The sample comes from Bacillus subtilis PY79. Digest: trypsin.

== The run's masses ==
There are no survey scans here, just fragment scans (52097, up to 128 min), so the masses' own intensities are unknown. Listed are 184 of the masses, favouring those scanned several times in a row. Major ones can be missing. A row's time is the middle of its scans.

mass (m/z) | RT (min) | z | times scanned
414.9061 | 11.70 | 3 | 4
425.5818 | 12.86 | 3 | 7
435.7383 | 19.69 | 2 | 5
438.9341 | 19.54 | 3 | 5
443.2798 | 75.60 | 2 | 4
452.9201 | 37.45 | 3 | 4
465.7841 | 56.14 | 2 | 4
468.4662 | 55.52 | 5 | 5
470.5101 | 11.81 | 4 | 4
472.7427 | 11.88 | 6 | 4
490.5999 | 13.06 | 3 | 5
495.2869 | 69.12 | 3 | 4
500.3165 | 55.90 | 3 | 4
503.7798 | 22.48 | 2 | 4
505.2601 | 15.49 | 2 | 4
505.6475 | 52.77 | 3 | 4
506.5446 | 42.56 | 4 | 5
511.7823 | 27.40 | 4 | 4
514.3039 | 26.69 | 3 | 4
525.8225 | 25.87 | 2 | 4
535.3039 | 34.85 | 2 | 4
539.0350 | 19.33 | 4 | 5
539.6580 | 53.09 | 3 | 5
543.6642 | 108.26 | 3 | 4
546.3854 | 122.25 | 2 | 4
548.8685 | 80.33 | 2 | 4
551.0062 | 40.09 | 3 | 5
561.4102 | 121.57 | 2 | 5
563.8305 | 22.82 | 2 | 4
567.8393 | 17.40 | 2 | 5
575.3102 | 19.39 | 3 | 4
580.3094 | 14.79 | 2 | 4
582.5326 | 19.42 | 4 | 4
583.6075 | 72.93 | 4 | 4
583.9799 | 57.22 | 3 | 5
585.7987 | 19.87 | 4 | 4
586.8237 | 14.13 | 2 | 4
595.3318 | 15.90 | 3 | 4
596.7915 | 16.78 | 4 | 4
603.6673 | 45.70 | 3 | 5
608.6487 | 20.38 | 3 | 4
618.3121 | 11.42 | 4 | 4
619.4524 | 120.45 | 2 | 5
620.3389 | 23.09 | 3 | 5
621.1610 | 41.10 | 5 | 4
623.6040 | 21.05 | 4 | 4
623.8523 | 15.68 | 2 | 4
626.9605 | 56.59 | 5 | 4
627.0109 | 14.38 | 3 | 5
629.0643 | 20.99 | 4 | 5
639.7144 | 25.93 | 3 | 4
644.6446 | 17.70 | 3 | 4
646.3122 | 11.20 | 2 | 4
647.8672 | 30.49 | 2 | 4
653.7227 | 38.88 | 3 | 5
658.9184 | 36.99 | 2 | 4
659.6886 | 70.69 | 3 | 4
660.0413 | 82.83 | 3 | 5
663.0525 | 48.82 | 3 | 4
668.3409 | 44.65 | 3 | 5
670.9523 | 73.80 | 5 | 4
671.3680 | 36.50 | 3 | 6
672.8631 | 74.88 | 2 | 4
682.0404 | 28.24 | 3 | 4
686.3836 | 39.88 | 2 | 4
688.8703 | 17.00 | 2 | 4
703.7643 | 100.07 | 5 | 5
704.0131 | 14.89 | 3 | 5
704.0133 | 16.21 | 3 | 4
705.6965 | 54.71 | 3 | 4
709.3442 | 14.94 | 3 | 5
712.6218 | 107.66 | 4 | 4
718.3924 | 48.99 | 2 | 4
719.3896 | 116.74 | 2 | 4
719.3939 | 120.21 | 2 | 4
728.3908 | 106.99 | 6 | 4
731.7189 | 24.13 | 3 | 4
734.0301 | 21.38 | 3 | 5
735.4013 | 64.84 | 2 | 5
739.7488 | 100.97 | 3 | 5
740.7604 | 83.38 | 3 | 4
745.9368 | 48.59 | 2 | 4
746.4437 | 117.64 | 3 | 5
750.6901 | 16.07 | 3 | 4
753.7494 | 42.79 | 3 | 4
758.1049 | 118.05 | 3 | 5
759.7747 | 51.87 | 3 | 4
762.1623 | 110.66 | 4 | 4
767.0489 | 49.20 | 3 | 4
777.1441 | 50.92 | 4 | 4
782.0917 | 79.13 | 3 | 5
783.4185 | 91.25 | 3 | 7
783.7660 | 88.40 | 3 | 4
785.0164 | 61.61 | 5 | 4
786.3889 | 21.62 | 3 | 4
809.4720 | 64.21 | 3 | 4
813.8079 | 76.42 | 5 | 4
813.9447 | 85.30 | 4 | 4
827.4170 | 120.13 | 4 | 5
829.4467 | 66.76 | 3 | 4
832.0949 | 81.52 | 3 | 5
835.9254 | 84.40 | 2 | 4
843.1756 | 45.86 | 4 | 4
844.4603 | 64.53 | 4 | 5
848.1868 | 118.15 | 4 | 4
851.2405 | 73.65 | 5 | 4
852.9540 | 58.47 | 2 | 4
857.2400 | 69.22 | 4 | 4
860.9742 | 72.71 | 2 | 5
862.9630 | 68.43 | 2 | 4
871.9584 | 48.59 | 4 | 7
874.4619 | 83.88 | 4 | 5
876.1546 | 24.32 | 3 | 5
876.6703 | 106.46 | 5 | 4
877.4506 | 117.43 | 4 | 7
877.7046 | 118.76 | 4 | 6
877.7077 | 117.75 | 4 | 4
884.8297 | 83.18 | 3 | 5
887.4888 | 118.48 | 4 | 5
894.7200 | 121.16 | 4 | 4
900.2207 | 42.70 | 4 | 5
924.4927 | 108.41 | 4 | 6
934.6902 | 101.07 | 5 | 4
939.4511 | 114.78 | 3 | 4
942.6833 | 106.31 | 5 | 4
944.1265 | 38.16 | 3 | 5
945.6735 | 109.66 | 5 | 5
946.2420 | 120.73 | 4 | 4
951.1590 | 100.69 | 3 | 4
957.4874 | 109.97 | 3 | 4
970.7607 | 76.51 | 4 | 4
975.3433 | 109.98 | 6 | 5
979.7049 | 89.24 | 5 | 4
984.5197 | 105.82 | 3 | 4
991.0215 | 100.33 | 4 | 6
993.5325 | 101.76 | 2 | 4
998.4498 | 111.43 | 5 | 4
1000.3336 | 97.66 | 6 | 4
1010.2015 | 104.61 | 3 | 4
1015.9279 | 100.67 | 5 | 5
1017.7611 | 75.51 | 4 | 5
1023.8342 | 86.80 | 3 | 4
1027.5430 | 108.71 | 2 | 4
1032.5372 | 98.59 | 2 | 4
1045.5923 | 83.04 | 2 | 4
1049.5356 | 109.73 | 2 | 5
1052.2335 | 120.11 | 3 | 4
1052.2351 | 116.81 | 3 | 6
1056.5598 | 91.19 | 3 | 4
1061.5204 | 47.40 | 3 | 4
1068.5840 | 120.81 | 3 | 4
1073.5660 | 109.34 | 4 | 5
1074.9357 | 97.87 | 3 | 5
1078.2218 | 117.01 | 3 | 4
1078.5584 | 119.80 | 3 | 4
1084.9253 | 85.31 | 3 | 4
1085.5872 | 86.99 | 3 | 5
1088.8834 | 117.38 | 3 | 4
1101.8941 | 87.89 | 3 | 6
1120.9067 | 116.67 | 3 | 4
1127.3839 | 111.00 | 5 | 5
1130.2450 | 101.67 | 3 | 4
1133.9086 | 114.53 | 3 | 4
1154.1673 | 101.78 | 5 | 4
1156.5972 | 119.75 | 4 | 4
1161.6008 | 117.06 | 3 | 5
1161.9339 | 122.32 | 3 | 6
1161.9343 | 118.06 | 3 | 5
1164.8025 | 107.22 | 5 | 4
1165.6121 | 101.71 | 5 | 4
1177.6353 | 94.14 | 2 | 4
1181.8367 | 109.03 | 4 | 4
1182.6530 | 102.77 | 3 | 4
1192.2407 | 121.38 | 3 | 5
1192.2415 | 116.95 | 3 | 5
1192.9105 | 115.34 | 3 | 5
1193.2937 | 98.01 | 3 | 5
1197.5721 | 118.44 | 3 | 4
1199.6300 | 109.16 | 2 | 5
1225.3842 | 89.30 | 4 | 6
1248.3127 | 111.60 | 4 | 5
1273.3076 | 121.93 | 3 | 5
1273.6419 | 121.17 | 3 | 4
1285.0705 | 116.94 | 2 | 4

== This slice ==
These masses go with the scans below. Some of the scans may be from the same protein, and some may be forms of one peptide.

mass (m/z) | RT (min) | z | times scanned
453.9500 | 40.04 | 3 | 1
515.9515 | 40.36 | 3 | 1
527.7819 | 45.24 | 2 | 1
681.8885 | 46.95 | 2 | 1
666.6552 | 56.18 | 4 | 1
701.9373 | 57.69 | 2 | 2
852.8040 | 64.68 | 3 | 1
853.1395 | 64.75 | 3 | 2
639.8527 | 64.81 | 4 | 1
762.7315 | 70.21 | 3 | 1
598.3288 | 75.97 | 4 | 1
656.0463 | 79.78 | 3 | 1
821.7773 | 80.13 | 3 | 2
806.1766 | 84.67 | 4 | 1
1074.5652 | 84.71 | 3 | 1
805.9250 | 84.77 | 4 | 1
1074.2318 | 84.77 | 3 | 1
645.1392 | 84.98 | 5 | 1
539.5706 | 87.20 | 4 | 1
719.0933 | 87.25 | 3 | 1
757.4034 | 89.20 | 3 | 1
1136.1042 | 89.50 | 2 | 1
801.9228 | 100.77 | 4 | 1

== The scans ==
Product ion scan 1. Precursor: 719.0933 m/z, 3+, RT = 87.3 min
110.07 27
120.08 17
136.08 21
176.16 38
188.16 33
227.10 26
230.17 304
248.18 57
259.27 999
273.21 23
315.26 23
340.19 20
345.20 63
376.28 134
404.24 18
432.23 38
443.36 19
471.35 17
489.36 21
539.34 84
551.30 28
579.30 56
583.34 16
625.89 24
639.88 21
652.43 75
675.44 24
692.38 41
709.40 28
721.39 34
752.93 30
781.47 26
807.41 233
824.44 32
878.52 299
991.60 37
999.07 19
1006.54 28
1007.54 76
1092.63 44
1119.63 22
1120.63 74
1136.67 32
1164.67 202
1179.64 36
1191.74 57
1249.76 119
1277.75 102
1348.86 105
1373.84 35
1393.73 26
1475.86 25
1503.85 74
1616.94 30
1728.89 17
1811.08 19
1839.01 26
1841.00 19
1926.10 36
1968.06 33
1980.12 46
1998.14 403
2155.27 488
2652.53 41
Annotated peaks:
y1 +K(tmt)	376.28
y2 +Y	539.34
y3 +L	652.43
y4 +E	781.47
y5 +P	878.52
y6 +L	991.60
y7 +K(tmt)	1348.86
y11	1811.08
b1 +(tmt)-D	345.20
b2 +S	432.23
b3 +F	579.30
b4 +L	692.38
b5 +D	807.41
b6 +K(tmt)	1164.67
b7 +L	1277.75
b9 +PE	1503.85
b10 +L	1616.94
a2	404.24
a3	551.30
a6	1136.67
a7	1249.76
a9	1475.86
precursor	2155.27
LPE internal	340.19
imm. F	120.08
imm. Y	136.08
intact tag	230.17
Hits:
1. (tmt)-DSFLDK(tmt)LPELYK(tmt): confident

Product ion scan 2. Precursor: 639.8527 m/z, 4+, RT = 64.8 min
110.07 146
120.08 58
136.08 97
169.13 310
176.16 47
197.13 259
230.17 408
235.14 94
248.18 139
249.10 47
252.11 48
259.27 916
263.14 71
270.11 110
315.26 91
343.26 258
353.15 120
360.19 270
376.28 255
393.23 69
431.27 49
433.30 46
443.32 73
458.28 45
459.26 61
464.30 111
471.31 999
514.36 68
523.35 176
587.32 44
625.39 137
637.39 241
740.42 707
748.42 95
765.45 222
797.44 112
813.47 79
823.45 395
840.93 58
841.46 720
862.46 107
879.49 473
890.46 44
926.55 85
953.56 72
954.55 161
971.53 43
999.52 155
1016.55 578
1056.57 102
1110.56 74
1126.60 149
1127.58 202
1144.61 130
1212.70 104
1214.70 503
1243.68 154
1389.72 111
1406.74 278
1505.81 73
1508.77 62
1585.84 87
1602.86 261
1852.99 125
Annotated peaks:
y1 +K(tmt)	376.28
y2 +F	523.35
y3 +N	637.39
y4 +Q	765.45
y5 +N	879.49
y6 +H	1016.55
y7 +Q	1144.61
y8 +V	1243.68
y9 +Y	1406.74
y10 +V	1505.81
y11 +P	1602.86
b1 +(tmt)-L	343.26
b2 +Q	471.31
b4 +PG	625.39
b5 +D	740.42
b6 +T	841.46
b7 +L	954.55
y4-NH3	748.42
y5-NH3	862.46
y6-NH3	999.52
y7-NH3	1127.58
y9-NH3	1389.72
y11-NH3	1585.84
b6-H2O	823.45
a1	315.26
a2	443.32
a6	813.47
a7	926.55
PV-CO internal	169.13
PV internal	197.13
VY-CO internal	235.14
HN internal	252.11
VY internal	263.14
PGD internal	270.11
PVY internal	360.19
PVYV internal	459.26
PVYVQ internal	587.32
imm. H	110.07
imm. F	120.08
imm. Y	136.08
intact tag	230.17
Hits:
1. (tmt)-LQPGDTLPVYVQHNQNFK(tmt): confident

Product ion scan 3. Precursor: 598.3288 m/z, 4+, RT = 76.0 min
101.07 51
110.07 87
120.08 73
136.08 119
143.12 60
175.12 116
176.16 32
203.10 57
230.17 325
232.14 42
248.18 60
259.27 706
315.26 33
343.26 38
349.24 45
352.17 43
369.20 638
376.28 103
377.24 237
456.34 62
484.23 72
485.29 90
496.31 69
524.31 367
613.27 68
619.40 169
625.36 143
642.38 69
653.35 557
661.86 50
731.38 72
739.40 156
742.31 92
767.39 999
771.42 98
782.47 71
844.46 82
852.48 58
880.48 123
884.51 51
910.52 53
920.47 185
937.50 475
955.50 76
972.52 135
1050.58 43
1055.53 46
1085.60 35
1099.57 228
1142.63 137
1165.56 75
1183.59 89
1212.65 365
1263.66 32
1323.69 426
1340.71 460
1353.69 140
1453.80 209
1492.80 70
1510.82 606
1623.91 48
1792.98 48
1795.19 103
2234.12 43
Annotated peaks:
y1 +R	175.12
y2 +G	232.14
y3 +H	369.20
y4 +D	484.23
y5 +E	613.27
y6 +E	742.31
y7 +K(tmt)	1099.57
y8 +L	1212.65
y9 +Q	1340.71
y10 +I	1453.80
y11 +G	1510.82
y12 +L	1623.91
b1 +(tmt)-F	377.24
b2 +F	524.31
b3 +E	653.35
b4 +N	767.39
b5 +L	880.48
b6 +G	937.50
b7 +I	1050.58
b15^3	739.40
y3-NH3	352.17
y9-NH3	1323.69
y9-H2O^2	661.86
y11-H2O	1492.80
b6-NH3	920.47
a1	349.24
a2	496.31
a3	625.36
a5	852.48
K(tmt)EED internal	731.38
imm. Q	101.07
imm. H	110.07
imm. F	120.08
intact tag	230.17
Hits:
1. (tmt)-FFENLGIQLK(tmt)EEDHGR: confident

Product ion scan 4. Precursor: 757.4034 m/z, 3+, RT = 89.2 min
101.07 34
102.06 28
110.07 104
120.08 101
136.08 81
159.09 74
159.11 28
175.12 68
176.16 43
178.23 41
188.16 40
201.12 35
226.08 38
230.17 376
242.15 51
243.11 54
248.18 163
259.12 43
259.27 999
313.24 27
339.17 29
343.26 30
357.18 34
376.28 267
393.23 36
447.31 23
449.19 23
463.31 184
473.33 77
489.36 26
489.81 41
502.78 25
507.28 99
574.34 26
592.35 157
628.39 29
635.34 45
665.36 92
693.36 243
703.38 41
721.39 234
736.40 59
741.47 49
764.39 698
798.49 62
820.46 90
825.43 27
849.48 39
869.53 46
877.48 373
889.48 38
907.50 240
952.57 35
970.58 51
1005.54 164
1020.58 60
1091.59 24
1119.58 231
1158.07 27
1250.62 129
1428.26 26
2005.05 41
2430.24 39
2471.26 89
Annotated peaks:
y1 +K(tmt)	376.28
y2 +S	463.31
y3 +E	592.35
y4 +E	721.39
y5 +V	820.46
y6 +S	907.50
y7 +I	1020.58
b1 +(tmt)-Y	393.23
b2 +N	507.28
b3 +W	693.36
b4 +A	764.39
b5 +L	877.48
b6 +Q	1005.54
b7 +N	1119.58
b8 +M	1250.62
y3-H2O	574.34
y4-H2O	703.38
y6-H2O	889.48
a3	665.36
a4	736.40
a5	849.48
a7	1091.59
IS internal	201.12
LQ internal	242.15
QN internal	243.11
imm. Q	101.07
imm. E	102.06
imm. Y	136.08
imm. W	159.09
intact tag	230.17
Hits:
1. (tmt)-YNWALQNMISVEESK(tmt): confident

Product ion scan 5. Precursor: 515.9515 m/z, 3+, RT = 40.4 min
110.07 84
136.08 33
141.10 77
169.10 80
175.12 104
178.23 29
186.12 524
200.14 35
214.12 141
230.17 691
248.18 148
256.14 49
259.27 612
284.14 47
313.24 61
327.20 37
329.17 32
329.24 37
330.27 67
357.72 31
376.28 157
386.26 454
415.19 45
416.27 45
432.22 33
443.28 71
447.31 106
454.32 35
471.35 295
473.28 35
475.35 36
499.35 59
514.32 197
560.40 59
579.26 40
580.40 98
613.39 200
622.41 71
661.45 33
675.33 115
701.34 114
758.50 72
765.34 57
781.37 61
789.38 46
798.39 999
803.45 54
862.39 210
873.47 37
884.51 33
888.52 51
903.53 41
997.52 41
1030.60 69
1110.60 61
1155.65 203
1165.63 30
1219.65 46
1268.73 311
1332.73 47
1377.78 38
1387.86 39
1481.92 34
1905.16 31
Annotated peaks:
y1 +R	175.12
y3 +QE	432.22
y4 +M(ox)	579.26
y5 +W	765.34
y6 +P	862.39
y7 +K(tmt)	1219.65
y8 +L	1332.73
b2 +NV	214.12
b3 +L	327.20
y3-NH3	415.19
y5-CH4SO	701.34
y6-CH4SO	798.39
y7-CH4SO	1155.65
y8-CH4SO	1268.73
a2	186.12
intact tag	230.17
Hits:
1. NVLK(tmt)PWM(ox)QER: fairly confident

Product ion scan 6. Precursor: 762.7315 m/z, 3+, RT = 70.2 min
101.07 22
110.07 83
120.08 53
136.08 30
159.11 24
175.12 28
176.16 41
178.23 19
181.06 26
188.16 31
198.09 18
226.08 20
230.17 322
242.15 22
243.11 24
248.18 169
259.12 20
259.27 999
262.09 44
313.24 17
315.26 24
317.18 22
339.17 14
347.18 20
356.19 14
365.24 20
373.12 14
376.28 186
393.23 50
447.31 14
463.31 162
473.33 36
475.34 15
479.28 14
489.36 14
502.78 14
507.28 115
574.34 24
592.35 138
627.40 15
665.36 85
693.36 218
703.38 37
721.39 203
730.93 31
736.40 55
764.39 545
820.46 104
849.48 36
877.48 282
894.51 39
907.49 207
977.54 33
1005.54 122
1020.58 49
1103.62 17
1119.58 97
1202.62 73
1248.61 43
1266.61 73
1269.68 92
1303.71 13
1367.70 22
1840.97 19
Compared with scan 4, this peptide measures about 15.98 Da heavier. Shared peaks include scan 4's b7, y1, y2, y3, y4, y5, y6 and y7. Moved by the same mass: scan 4's b8 to 1266.61.
Annotated peaks:
y1 +K(tmt)	376.28
y2 +S	463.31
y3 +E	592.35
y4 +E	721.39
y5 +V	820.46
y6 +S	907.49
y7 +I	1020.58
b1 +(tmt)-Y	393.23
b2 +N	507.28
b3 +W	693.36
b4 +A	764.39
b5 +L	877.48
b6 +Q	1005.54
b7 +N	1119.58
b8 +M(ox)	1266.61
y3-H2O	574.34
y4-H2O	703.38
y8-CH4SO	1103.62
b8-CH4SO	1202.62
b8-H2O	1248.61
a1	365.24
a2	479.28
a3	665.36
a4	736.40
a5	849.48
a6	977.54
LQ internal	242.15
QN internal	243.11
NM(ox) internal	262.09
LQN internal	356.19
imm. Q	101.07
imm. Y	136.08
intact tag	230.17
Hits:
1. (tmt)-YNWALQNM(ox)ISVEESK(tmt): confident

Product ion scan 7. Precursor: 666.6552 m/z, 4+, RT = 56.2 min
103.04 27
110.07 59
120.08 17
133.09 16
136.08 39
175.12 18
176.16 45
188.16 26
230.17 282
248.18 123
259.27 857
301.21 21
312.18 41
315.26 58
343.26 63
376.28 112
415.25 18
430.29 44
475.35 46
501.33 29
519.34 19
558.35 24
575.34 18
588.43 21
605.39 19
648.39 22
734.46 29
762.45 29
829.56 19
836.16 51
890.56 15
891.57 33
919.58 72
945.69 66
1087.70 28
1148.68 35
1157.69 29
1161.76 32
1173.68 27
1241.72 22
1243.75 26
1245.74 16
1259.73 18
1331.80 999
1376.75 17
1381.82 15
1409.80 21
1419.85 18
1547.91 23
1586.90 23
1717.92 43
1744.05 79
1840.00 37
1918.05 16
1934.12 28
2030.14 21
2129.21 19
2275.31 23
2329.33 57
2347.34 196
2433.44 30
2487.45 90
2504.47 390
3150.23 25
Annotated peaks:
y1 +K(tmt)	376.28
y2 +V	475.35
y3 +L	588.43
y4 +K(tmt)	945.69
y8	1419.85
y9 +Q	1547.91
b1 +(tmt)-A	301.21
b2 +N	415.25
b4 +FK(tmt)	919.58
b6^2 +PV	558.35
b7 +Q	1243.75
b11	1717.92
precursor^2	1331.80
imm. F	120.08
intact tag	230.17
Hits:
1. (tmt)-ANFK(tmt)PVQTEEDK(tmt)LVK(tmt) picked at isotope +1: fairly confident

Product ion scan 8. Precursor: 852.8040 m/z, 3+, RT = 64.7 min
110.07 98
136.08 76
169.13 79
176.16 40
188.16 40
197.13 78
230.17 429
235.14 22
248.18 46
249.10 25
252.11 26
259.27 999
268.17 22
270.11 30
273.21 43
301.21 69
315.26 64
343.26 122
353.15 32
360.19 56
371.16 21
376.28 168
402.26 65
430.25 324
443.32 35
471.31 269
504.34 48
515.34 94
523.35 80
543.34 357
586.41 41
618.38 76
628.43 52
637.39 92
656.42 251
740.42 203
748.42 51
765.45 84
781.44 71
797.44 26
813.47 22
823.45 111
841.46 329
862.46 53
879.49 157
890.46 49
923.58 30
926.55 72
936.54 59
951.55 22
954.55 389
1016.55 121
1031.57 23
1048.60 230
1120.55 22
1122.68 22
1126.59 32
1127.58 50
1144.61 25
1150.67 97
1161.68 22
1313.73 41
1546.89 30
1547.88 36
The same neutral mass as scan 2, at another charge and at about the same time. Shared peaks include scan 2's b7, y1, y2, y3, y4, y5, y6 and y7.
Annotated peaks:
y1 +K(tmt)	376.28
y2 +F	523.35
y3 +N	637.39
y4 +Q	765.45
y5 +N	879.49
y6 +H	1016.55
y7 +Q	1144.61
b1 +(tmt)-L	343.26
b2 +Q	471.31
b5 +PGD	740.42
b6 +T	841.46
b7 +L	954.55
b9 +PV	1150.67
b10 +Y	1313.73
y4-NH3	748.42
y5-NH3	862.46
y7-NH3	1127.58
b6-H2O	823.45
b7-H2O	936.54
a1	315.26
a2	443.32
a6	813.47
a7	926.55
a9	1122.68
PV-CO internal	169.13
PV internal	197.13
HN internal	252.11
PGD internal	270.11
PVY internal	360.19
PGDT internal	371.16
imm. H	110.07
imm. Y	136.08
intact tag	230.17
Hits:
1. (tmt)-LQPGDTLPVYVQHNQNFK(tmt): confident
Likely co-fragmented peptide: (tmt)-AELLPVAYNQK(tmt) [z=2] - b2 430.25, y2 504.34, b3 543.34, y3 618.38, b4 656.42, y4 781.44, b7 923.58, y6 951.55, y7 1048.60, y8 1161.68

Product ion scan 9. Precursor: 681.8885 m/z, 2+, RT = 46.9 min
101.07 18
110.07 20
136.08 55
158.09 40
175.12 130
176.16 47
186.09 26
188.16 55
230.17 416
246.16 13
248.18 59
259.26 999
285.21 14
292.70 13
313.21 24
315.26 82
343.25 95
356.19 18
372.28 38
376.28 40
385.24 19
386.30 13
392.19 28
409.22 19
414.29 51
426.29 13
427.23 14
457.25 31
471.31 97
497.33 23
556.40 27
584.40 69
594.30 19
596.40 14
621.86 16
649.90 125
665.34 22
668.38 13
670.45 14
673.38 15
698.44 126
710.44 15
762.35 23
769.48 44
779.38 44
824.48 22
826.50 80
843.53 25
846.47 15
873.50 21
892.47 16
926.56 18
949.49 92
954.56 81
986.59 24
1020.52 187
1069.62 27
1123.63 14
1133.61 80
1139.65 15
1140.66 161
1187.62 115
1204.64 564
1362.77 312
Annotated peaks:
y1 +R	175.12
y2 +A	246.16
y3 +Y	409.22
y5 +GQ	594.30
y6 +A	665.34
y7 +N	779.38
y8 +L	892.47
y9 +G	949.49
y10 +A	1020.52
b1 +(tmt)-L	343.25
b2 +A	414.29
b3 +G	471.31
b4 +L	584.40
b5 +N	698.44
b6 +A	769.48
b7 +G	826.50
b8 +Q	954.56
y1-NH3	158.09
y3-NH3	392.19
y7-NH3	762.35
a1	315.26
a2	386.30
a4	556.40
a5	670.45
a8	926.56
precursor-NH3^2	673.38
precursor	1362.77
AGLN internal	356.19
imm. Q	101.07
imm. Y	136.08
intact tag	230.17
Hits:
1. (tmt)-LAGLNAGQYAR: confident

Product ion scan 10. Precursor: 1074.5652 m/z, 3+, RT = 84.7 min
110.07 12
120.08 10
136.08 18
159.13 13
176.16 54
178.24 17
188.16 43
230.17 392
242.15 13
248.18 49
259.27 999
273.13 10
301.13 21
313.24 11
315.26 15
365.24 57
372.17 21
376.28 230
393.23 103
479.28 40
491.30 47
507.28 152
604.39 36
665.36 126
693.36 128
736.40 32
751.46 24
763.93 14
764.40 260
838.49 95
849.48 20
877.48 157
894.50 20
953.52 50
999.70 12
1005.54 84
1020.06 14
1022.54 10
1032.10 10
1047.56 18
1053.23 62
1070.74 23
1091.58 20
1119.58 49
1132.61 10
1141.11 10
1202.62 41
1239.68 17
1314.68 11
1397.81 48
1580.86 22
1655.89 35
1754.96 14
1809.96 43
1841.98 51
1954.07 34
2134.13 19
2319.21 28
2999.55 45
Annotated peaks:
y1 +K(tmt)	376.28
y2 +D	491.30
y3 +L	604.39
y4 +F	751.46
y5 +S	838.49
y6 +D	953.52
y8 +SK(tmt)	1397.81
y9^2 +E	763.93
y10 +E	1655.89
y11 +V	1754.96
y12 +S	1841.98
b1 +(tmt)-Y	393.23
b2 +N	507.28
b3 +W	693.36
b4 +A	764.40
b5 +L	877.48
b6 +Q	1005.54
b7 +N	1119.58
b8-CH4SO	1202.62
b16-CH4SO	2319.21
a1	365.24
a2	479.28
a3	665.36
a4	736.40
a5	849.48
a7	1091.58
LQ internal	242.15
NW-CO internal	273.13
NW internal	301.13
NWA internal	372.17
imm. F	120.08
imm. Y	136.08
intact tag	230.17
Hits:
1. (tmt)-YNWALQNM(ox)ISVEESK(tmt)DSFLDK(tmt) picked at isotope +1: confident

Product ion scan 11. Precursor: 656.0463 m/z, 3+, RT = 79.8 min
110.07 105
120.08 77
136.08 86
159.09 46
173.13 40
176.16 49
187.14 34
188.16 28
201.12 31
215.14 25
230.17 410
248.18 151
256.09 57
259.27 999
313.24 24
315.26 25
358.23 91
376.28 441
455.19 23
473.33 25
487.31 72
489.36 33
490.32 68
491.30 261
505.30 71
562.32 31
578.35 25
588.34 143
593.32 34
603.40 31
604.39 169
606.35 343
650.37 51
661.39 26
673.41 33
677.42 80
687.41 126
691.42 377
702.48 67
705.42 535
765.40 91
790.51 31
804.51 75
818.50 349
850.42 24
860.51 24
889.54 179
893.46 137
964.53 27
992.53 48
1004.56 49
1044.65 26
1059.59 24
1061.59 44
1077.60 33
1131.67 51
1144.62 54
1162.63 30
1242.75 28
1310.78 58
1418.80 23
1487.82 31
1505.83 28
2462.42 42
Annotated peaks:
y1 +K(tmt)	376.28
y2 +D	491.30
y3 +L	604.39
y4 +S	691.42
y5 +L	804.51
y8 +N(deam)GT	1077.60
b1 +(tmt)-Q	358.23
b2 +F	505.30
b3 +T	606.35
b4 +V	705.42
b5 +L	818.50
b6 +A	889.54
b7 +N(deam)	1004.56
b8 +G	1061.59
b9 +T	1162.63
y4-H2O	673.41
y8-H2O	1059.59
b3-H2O	588.34
b4-H2O	687.41
b9-H2O	1144.62
a3	578.35
a4	677.42
a5	790.51
precursor-NH3^3	650.37
TV-CO internal	173.13
TL-CO internal	187.14
TV internal	201.12
TL internal	215.14
imm. F	120.08
intact tag	230.17
Hits:
1. (tmt)-QFTVLAN(deam)GTLSLDK(tmt): confident

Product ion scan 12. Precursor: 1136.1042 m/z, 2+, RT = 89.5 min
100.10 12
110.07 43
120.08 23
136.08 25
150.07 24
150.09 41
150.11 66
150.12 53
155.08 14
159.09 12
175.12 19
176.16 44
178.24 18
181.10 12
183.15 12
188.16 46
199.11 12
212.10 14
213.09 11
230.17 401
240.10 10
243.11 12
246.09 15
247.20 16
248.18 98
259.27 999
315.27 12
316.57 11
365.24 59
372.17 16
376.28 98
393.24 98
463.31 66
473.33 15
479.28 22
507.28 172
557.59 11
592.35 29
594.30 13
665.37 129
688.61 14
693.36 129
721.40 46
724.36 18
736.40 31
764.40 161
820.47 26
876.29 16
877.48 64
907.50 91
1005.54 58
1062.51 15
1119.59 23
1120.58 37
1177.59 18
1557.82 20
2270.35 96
Annotated peaks:
y1 +K(tmt)	376.28
y2 +S	463.31
y3 +E	592.35
y4 +E	721.40
y5 +V	820.47
y6 +S	907.50
b1 +(tmt)-Y	393.24
b2 +N	507.28
b3 +W	693.36
b4 +A	764.40
b5 +L	877.48
b6 +Q	1005.54
b7 +N	1119.59
a1	365.24
a2	479.28
a3	665.37
a4	736.40
NWA internal	372.17
imm. Y	136.08
imm. W	159.09
intact tag	230.17
Hits:
1. (tmt)-YNWALQNMISVEESK(tmt) picked at isotope +1: confident

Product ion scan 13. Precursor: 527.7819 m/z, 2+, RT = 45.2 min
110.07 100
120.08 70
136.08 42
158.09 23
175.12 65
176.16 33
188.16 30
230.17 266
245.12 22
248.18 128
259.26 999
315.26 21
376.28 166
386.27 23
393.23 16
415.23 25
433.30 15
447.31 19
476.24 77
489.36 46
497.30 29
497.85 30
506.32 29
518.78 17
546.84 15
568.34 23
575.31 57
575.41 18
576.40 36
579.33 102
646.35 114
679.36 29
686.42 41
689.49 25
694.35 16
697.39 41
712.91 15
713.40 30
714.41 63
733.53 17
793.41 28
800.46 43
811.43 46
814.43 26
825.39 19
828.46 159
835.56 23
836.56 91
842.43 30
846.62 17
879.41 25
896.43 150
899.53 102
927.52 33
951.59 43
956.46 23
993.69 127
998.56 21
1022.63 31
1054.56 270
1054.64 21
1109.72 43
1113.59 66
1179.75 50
Annotated peaks:
y1 +R	175.12
y5	579.33
y6 +D	694.35
b2 +(tmt)-MD	476.24
b3 +V	575.31
b4 +A	646.35
b5 +F	793.41
y1-NH3	158.09
y2-NH3	245.12
precursor-H2O^2	518.78
precursor	1054.56
imm. F	120.08
intact tag	230.17
Hits:
1. (tmt)-MDVAFSR: fairly confident

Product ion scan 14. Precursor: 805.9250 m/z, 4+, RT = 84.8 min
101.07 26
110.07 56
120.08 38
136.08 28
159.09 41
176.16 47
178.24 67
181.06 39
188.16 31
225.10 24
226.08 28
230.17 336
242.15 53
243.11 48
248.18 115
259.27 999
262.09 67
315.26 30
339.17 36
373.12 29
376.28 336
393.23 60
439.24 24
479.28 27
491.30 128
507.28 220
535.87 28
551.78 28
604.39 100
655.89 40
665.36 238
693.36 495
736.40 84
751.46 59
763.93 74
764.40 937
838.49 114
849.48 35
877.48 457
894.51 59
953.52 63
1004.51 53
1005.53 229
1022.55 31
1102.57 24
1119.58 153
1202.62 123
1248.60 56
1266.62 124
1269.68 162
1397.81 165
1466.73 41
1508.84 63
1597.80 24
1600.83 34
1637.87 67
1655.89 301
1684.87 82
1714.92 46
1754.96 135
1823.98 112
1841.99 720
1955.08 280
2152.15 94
Compared with scan 6, the neutral mass is about 934.50 Da heavier. The peaks in common include that scan's b2, b3, b4, b5, b6, b7, b8 and y1. Shifted by that mass: scan 6's y2 to 1397.81 (y8 here), y4 to 1655.89 (y10 here), y5 to 1754.96 (y11 here), y6 to 1841.99 (y12 here), y7 to 1955.08 (y13 here).
Annotated peaks:
y1 +K(tmt)	376.28
y2 +D	491.30
y3 +L	604.39
y4 +F	751.46
y5 +S	838.49
y6 +D	953.52
y7^2 +K(tmt)	655.89
y8 +S	1397.81
y9^2 +E	763.93
y10 +E	1655.89
y11 +V	1754.96
y12 +S	1841.99
y13 +I	1955.08
b1 +(tmt)-Y	393.23
b2 +N	507.28
b3 +W	693.36
b4 +A	764.40
b5 +L	877.48
b6 +Q	1005.53
b7 +N	1119.58
b8 +M(ox)	1266.62
b10 +IS	1466.73
y9-H2O	1508.84
y10-H2O	1637.87
y12-H2O	1823.98
y15-CH4SO	2152.15
b8-CH4SO	1202.62
b8-H2O	1248.60
a2	479.28
a3	665.36
a4	736.40
a5	849.48
LQ internal	242.15
QN internal	243.11
NM(ox) internal	262.09
imm. Q	101.07
imm. F	120.08
imm. Y	136.08
imm. W	159.09
intact tag	230.17
Hits:
1. (tmt)-YNWALQNM(ox)ISVEESK(tmt)DSFLDK(tmt): confident

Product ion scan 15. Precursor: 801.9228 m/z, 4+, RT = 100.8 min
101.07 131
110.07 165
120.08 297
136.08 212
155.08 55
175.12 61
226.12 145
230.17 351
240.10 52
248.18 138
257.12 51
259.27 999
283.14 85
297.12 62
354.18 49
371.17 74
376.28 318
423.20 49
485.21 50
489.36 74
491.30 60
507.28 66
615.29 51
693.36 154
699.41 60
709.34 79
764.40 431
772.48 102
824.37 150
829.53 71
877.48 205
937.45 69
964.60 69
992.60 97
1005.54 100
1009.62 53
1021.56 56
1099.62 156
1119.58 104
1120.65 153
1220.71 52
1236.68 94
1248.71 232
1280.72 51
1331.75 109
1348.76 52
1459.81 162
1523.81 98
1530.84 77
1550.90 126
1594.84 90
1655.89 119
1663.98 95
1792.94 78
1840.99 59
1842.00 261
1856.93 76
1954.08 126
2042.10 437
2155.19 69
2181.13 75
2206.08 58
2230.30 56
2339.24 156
Against scan 14, the neutral mass is about 16.01 Da lighter. The peaks in common include scan 14's b4, b5, b6, b7, y1, y2, y10 and y12.
Annotated peaks:
y1 +K(tmt)	376.28
y2 +D	491.30
y8^2	699.41
y10 +EE	1655.89
y12 +SV	1842.00
b2 +(tmt)-YN	507.28
b3 +W	693.36
b4 +A	764.40
b5 +L	877.48
b6 +Q	1005.54
b7 +N	1119.58
imm. Q	101.07
imm. F	120.08
imm. Y	136.08
intact tag	230.17
Hits:
1. (tmt)-YNWALQNMISVEESK(tmt)DSFLDK(tmt): fairly confident

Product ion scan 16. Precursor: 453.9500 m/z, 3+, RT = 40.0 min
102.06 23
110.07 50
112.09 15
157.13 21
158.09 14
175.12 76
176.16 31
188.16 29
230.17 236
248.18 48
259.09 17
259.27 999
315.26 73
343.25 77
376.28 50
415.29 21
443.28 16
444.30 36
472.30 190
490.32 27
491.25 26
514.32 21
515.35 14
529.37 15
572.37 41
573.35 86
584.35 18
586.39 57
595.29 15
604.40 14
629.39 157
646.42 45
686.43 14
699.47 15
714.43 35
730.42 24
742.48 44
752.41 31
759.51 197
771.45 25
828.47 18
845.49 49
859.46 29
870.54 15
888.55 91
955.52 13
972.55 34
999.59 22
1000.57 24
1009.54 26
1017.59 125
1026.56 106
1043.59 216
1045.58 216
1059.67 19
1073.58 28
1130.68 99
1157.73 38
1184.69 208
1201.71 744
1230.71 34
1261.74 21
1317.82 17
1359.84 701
Annotated peaks:
y1 +R	175.12
y4 +GGK(tmt)	646.42
y5 +L	759.51
y6 +E	888.55
y7 +E	1017.59
b1 +(tmt)-L	343.25
b2 +E	472.30
b4 +EL	714.43
b5 +G	771.45
b6 +G	828.47
y1-NH3	158.09
y2-NH3	515.35
y3-NH3	572.37
y4-NH3	629.39
y5-NH3	742.48
y6-H2O	870.54
y7-H2O	999.59
y7-NH3	1000.57
a1	315.26
a2	444.30
a3	573.35
a4	686.43
precursor	1359.84
imm. E	102.06
imm. R-NH3	112.09
intact tag	230.17
Hits:
1. (tmt)-LEELGGK(tmt)R: confident

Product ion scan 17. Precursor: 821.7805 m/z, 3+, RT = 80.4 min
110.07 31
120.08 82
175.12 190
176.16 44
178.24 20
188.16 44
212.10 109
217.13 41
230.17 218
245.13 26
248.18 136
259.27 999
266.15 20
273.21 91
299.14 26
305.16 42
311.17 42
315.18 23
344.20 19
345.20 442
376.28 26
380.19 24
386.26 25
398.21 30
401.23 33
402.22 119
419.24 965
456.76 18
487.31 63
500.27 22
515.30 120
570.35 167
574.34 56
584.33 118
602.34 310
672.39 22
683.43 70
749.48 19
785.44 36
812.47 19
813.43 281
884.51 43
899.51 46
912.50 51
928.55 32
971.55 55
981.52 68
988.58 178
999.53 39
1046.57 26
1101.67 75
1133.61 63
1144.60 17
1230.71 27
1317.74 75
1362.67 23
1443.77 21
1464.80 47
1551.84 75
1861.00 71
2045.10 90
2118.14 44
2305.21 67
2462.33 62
Annotated peaks:
y1 +R	175.12
y3 +PF	419.24
y6 +PK(tmt)D	988.58
y7 +L	1101.67
y8 +E	1230.71
y9 +S	1317.74
y10 +F	1464.80
y11 +S	1551.84
b1 +(tmt)-N(deam)	345.20
b2 +G	402.22
b3 +I	515.30
b4 +S	602.34
b6 +PN	813.43
b7 +V	912.50
b8 +S	999.53
b11 +FSE	1362.67
b15	2045.10
y2-NH3	305.16
y3-H2O	401.23
y6-NH3	971.55
b4-H2O	584.33
b8-H2O	981.52
a3	487.31
a4	574.34
a6	785.44
a7	884.51
PN internal	212.10
PF-CO internal	217.13
PF internal	245.13
SPN internal	299.14
PNV internal	311.17
SPNV internal	398.21
PK(tmt)D internal	570.35
LPK(tmt)D internal	683.43
imm. F	120.08
intact tag	230.17
Hits:
1. (tmt)-N(deam)GISPNVSFSELPK(tmt)DPFR: confident

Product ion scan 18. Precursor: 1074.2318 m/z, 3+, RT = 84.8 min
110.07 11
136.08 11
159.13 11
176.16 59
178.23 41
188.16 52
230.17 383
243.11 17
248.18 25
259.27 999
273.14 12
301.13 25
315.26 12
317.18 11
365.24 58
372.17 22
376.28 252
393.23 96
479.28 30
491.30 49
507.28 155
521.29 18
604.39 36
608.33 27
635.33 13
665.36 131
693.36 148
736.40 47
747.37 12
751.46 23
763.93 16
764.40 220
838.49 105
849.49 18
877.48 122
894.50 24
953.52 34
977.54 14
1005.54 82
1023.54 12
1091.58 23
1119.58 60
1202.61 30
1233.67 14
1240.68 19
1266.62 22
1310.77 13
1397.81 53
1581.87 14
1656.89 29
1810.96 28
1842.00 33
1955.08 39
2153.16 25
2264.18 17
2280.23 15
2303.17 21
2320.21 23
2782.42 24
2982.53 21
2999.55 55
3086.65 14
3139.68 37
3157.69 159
The same neutral mass as scan 14, at another charge and at about the same time. The peaks in common include that scan's y3, y4, y5, y6, y8, y9^2, y12 and y13.
Annotated peaks:
y1 +K(tmt)	376.28
y2 +D	491.30
y3 +L	604.39
y4 +F	751.46
y5 +S	838.49
y6 +D	953.52
y7 +K(tmt)	1310.77
y8 +S	1397.81
y9^2 +E	763.93
y12 +SVE	1842.00
y13 +I	1955.08
b1 +(tmt)-Y	393.23
b2 +N	507.28
b3 +W	693.36
b4 +A	764.40
b5 +L	877.48
b6 +Q	1005.54
b7 +N	1119.58
b8 +M(ox)	1266.62
y16-CH4SO	2280.23
b4-NH3	747.37
b8-CH4SO	1202.61
a1	365.24
a2	479.28
a3	665.36
a4	736.40
a5	849.49
a6	977.54
a7	1091.58
QN internal	243.11
NW-CO internal	273.14
NW internal	301.13
NWA internal	372.17
imm. Y	136.08
intact tag	230.17
Hits:
1. (tmt)-YNWALQNM(ox)ISVEESK(tmt)DSFLDK(tmt): confident

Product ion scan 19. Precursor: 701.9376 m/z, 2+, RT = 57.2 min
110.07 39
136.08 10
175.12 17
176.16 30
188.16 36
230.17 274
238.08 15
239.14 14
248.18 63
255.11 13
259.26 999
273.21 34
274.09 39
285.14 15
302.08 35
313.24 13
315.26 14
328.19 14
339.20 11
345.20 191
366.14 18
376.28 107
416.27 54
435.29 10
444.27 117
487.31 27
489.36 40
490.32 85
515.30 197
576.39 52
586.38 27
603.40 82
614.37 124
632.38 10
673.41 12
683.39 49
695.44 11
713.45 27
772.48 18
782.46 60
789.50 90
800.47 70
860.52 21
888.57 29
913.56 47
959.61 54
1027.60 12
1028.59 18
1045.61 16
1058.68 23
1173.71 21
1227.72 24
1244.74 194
Annotated peaks:
y1 +K(tmt)	376.28
y2 +N	490.32
y3 +L	603.40
y5 +SV	789.50
y6 +V	888.57
y7 +A	959.61
y8 +V	1058.68
b1 +(tmt)-D	345.20
b2 +V	444.27
b3 +A	515.30
b4 +V	614.37
b6 +SV	800.47
b7 +L	913.56
b8 +N	1027.60
y3-NH3	586.38
y5-NH3	772.48
b5-H2O	683.39
b6-H2O	782.46
a2	416.27
a3	487.31
intact tag	230.17
Hits:
1. (tmt)-DVAVSVLNK(tmt): confident

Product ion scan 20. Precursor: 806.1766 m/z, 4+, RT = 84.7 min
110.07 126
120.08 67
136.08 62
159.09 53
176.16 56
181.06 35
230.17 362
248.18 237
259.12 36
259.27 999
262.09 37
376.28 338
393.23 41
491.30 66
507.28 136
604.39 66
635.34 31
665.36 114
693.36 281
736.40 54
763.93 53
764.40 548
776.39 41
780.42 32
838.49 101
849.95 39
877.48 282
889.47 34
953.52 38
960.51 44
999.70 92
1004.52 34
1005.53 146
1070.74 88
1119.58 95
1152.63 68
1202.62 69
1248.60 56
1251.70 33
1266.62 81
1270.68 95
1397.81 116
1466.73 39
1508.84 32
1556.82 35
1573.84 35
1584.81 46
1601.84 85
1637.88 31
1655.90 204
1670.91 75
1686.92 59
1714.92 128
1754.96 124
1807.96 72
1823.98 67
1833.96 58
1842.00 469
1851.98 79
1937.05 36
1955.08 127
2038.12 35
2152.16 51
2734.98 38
Annotated peaks:
y1 +K(tmt)	376.28
y2 +D	491.30
y3 +L	604.39
y5 +SF	838.49
y6 +D	953.52
y8 +SK(tmt)	1397.81
y9^2 +E	763.93
y10 +E	1655.90
y11 +V	1754.96
y12 +S	1842.00
y13 +I	1955.08
b1 +(tmt)-Y	393.23
b2 +N	507.28
b3 +W	693.36
b4 +A	764.40
b5 +L	877.48
b6 +Q	1005.53
b7 +N	1119.58
b8 +M(ox)	1266.62
b10 +IS	1466.73
y9-H2O	1508.84
y10-H2O	1637.88
y12-H2O	1823.98
y13-H2O	1937.05
y14-CH4SO	2038.12
y15-CH4SO	2152.16
b8-CH4SO	1202.62
b8-H2O	1248.60
a3	665.36
a4	736.40
NM(ox) internal	262.09
imm. F	120.08
imm. Y	136.08
imm. W	159.09
intact tag	230.17
Hits:
1. (tmt)-YNWALQNM(ox)ISVEESK(tmt)DSFLDK(tmt) picked at isotope +1: confident

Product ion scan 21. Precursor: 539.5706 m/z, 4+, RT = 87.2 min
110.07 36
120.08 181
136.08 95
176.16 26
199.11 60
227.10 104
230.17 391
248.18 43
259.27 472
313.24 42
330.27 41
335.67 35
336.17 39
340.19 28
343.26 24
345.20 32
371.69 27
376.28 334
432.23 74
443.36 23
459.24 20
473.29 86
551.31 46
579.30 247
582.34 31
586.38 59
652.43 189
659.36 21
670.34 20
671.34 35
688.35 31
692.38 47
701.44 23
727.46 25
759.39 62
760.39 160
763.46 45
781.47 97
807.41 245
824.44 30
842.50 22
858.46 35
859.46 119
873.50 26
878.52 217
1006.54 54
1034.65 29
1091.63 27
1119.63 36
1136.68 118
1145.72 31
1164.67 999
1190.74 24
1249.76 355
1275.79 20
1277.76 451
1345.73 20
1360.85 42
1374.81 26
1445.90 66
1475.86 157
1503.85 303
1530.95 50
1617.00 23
The same neutral mass as scan 1, in a different charge state and at about the same time. Recurring here: scan 1's b5, b6, b7, b9, y1, y3, y4 and y5.
Annotated peaks:
y1 +K(tmt)	376.28
y3 +LY	652.43
y4 +E	781.47
y5 +P	878.52
b1 +(tmt)-D	345.20
b2 +S	432.23
b3 +F	579.30
b4 +L	692.38
b5 +D	807.41
b6 +K(tmt)	1164.67
b7 +L	1277.76
b8 +P	1374.81
b9 +E	1503.85
y4-H2O	763.46
a3	551.31
a6	1136.68
a7	1249.76
a9	1475.86
PE-CO internal	199.11
PE internal	227.10
LPE internal	340.19
DK(tmt) internal	473.29
LDK(tmt) internal	586.38
imm. F	120.08
imm. Y	136.08
intact tag	230.17
Hits:
1. (tmt)-DSFLDK(tmt)LPELYK(tmt): confident

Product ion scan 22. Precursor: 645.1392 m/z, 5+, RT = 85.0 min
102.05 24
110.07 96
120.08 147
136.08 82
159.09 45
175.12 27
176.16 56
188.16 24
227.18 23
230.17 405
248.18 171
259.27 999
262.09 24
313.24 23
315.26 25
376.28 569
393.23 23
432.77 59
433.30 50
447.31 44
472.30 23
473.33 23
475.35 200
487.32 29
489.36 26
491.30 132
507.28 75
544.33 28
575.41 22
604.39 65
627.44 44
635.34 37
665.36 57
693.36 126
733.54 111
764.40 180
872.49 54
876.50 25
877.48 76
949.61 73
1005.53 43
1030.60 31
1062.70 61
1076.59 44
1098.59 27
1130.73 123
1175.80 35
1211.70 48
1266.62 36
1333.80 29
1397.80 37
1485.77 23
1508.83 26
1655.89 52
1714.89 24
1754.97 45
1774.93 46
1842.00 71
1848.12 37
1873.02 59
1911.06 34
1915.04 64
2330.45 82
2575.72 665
Annotated peaks:
y1 +K(tmt)	376.28
y2 +D	491.30
y3 +L	604.39
y8	1397.80
y10 +EE	1655.89
y11 +V	1754.97
y12 +S	1842.00
b1 +(tmt)-Y	393.23
b2 +N	507.28
b3 +W	693.36
b4 +A	764.40
b5 +L	877.48
b6 +Q	1005.53
b8 +NM(ox)	1266.62
y9-H2O	1508.83
a3	665.36
imm. E	102.05
imm. F	120.08
imm. Y	136.08
imm. W	159.09
intact tag	230.17
Hits:
1. (tmt)-YNWALQNM(ox)ISVEESK(tmt)DSFLDK(tmt) picked at isotope +1: fairly confident
2. (tmt)-YNWALQN(deam)M(ox)ISVEESK(tmt)DSFLDK(tmt): doubtful
A deamidated peptide is hard to tell from a heavier isotope of the unmodified one.

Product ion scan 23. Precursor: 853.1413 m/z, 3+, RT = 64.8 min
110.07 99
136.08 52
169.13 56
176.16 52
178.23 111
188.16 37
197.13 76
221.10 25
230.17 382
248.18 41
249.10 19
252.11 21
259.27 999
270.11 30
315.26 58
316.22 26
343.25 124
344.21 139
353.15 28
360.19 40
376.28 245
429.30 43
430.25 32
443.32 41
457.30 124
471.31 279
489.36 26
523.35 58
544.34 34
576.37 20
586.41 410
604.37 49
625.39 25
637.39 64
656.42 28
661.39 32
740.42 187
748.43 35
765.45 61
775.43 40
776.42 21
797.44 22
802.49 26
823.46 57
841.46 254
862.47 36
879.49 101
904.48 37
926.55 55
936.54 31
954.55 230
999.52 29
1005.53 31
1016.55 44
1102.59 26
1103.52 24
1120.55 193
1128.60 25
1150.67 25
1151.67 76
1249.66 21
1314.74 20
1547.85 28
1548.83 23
Annotated peaks:
y1 +K(tmt)	376.28
y2 +F	523.35
y3 +N	637.39
y4 +Q	765.45
y5 +N	879.49
y6 +H	1016.55
b1 +(tmt)-L	343.25
b2 +Q	471.31
b4 +PG	625.39
b5 +D	740.42
b6 +T	841.46
b7 +L	954.55
b9 +PV	1150.67
y4-NH3	748.43
y5-NH3	862.47
y6-NH3	999.52
b6-H2O	823.46
b7-H2O	936.54
a1	315.26
a2	443.32
a7	926.55
PGD internal	270.11
PVY internal	360.19
imm. H	110.07
imm. Y	136.08
intact tag	230.17
b9 isotope	1151.67
Hits:
1. (tmt)-LQPGDTLPVYVQHNQNFK(tmt) picked at isotope +1: confident

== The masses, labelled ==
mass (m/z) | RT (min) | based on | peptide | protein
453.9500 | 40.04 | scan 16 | (tmt)-LEELGGK(tmt)R | cysJ
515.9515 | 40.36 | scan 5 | NVLK(tmt)PWM(ox)QER | ytfP
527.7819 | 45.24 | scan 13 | (tmt)-MDVAFSR | cysJ
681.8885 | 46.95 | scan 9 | (tmt)-LAGLNAGQYAR | ytfP
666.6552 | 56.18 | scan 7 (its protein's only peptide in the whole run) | (tmt)-ANFK(tmt)PVQTEEDK(tmt)LVK(tmt) picked at isotope +1 | asnB (rests on one peptide)
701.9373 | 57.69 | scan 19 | (tmt)-DVAVSVLNK(tmt) | ytfP
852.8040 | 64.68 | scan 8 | (tmt)-LQPGDTLPVYVQHNQNFK(tmt) | cysJ
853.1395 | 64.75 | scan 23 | (tmt)-LQPGDTLPVYVQHNQNFK(tmt) picked at isotope +1 | cysJ
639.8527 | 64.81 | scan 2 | (tmt)-LQPGDTLPVYVQHNQNFK(tmt) | cysJ
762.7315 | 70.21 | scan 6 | (tmt)-YNWALQNM(ox)ISVEESK(tmt) | cotS
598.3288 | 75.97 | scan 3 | (tmt)-FFENLGIQLK(tmt)EEDHGR | ytfP
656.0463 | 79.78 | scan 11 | (tmt)-QFTVLAN(deam)GTLSLDK(tmt) | ytfP
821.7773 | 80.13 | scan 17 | (tmt)-N(deam)GISPNVSFSELPK(tmt)DPFR | ytfP
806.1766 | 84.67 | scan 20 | (tmt)-YNWALQNM(ox)ISVEESK(tmt)DSFLDK(tmt) picked at isotope +1 | cotS
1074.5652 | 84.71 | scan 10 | (tmt)-YNWALQNM(ox)ISVEESK(tmt)DSFLDK(tmt) picked at isotope +1 | cotS
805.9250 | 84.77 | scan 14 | (tmt)-YNWALQNM(ox)ISVEESK(tmt)DSFLDK(tmt) | cotS
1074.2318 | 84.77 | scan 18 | (tmt)-YNWALQNM(ox)ISVEESK(tmt)DSFLDK(tmt) | cotS
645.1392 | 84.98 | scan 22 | (tmt)-YNWALQNM(ox)ISVEESK(tmt)DSFLDK(tmt) picked at isotope +1 | cotS
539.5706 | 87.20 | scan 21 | (tmt)-DSFLDK(tmt)LPELYK(tmt) | cotS
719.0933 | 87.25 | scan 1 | (tmt)-DSFLDK(tmt)LPELYK(tmt) | cotS
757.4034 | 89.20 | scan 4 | (tmt)-YNWALQNMISVEESK(tmt) | cotS
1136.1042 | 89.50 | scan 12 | (tmt)-YNWALQNMISVEESK(tmt) picked at isotope +1 | cotS
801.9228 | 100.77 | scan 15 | (tmt)-YNWALQNMISVEESK(tmt)DSFLDK(tmt) | cotS

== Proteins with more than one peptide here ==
- Scans 1, 4, 6, 10, 12, 14, 15, 18, 20, 21 and 22: 3 peptides of Spore coat protein S (cotS, P46914). These scans cover residues 316-342 of its 351 residues.
- Scans 2, 8, 13, 16 and 23: 3 peptides of Sulfite reductase [NADPH] flavoprotein alpha-component (cysJ, O32214). These scans cover residues 176-183, 435-452 and 520-526 of its 605 residues.
- Scans 3, 5, 9, 11, 17 and 19: 6 peptides of Uncharacterized protein YtfP (ytfP, Q795R8). These scans cover residues 87-102, 218-226, 300-309, 318-335, 343-356 and 409-419 of its 420 residues.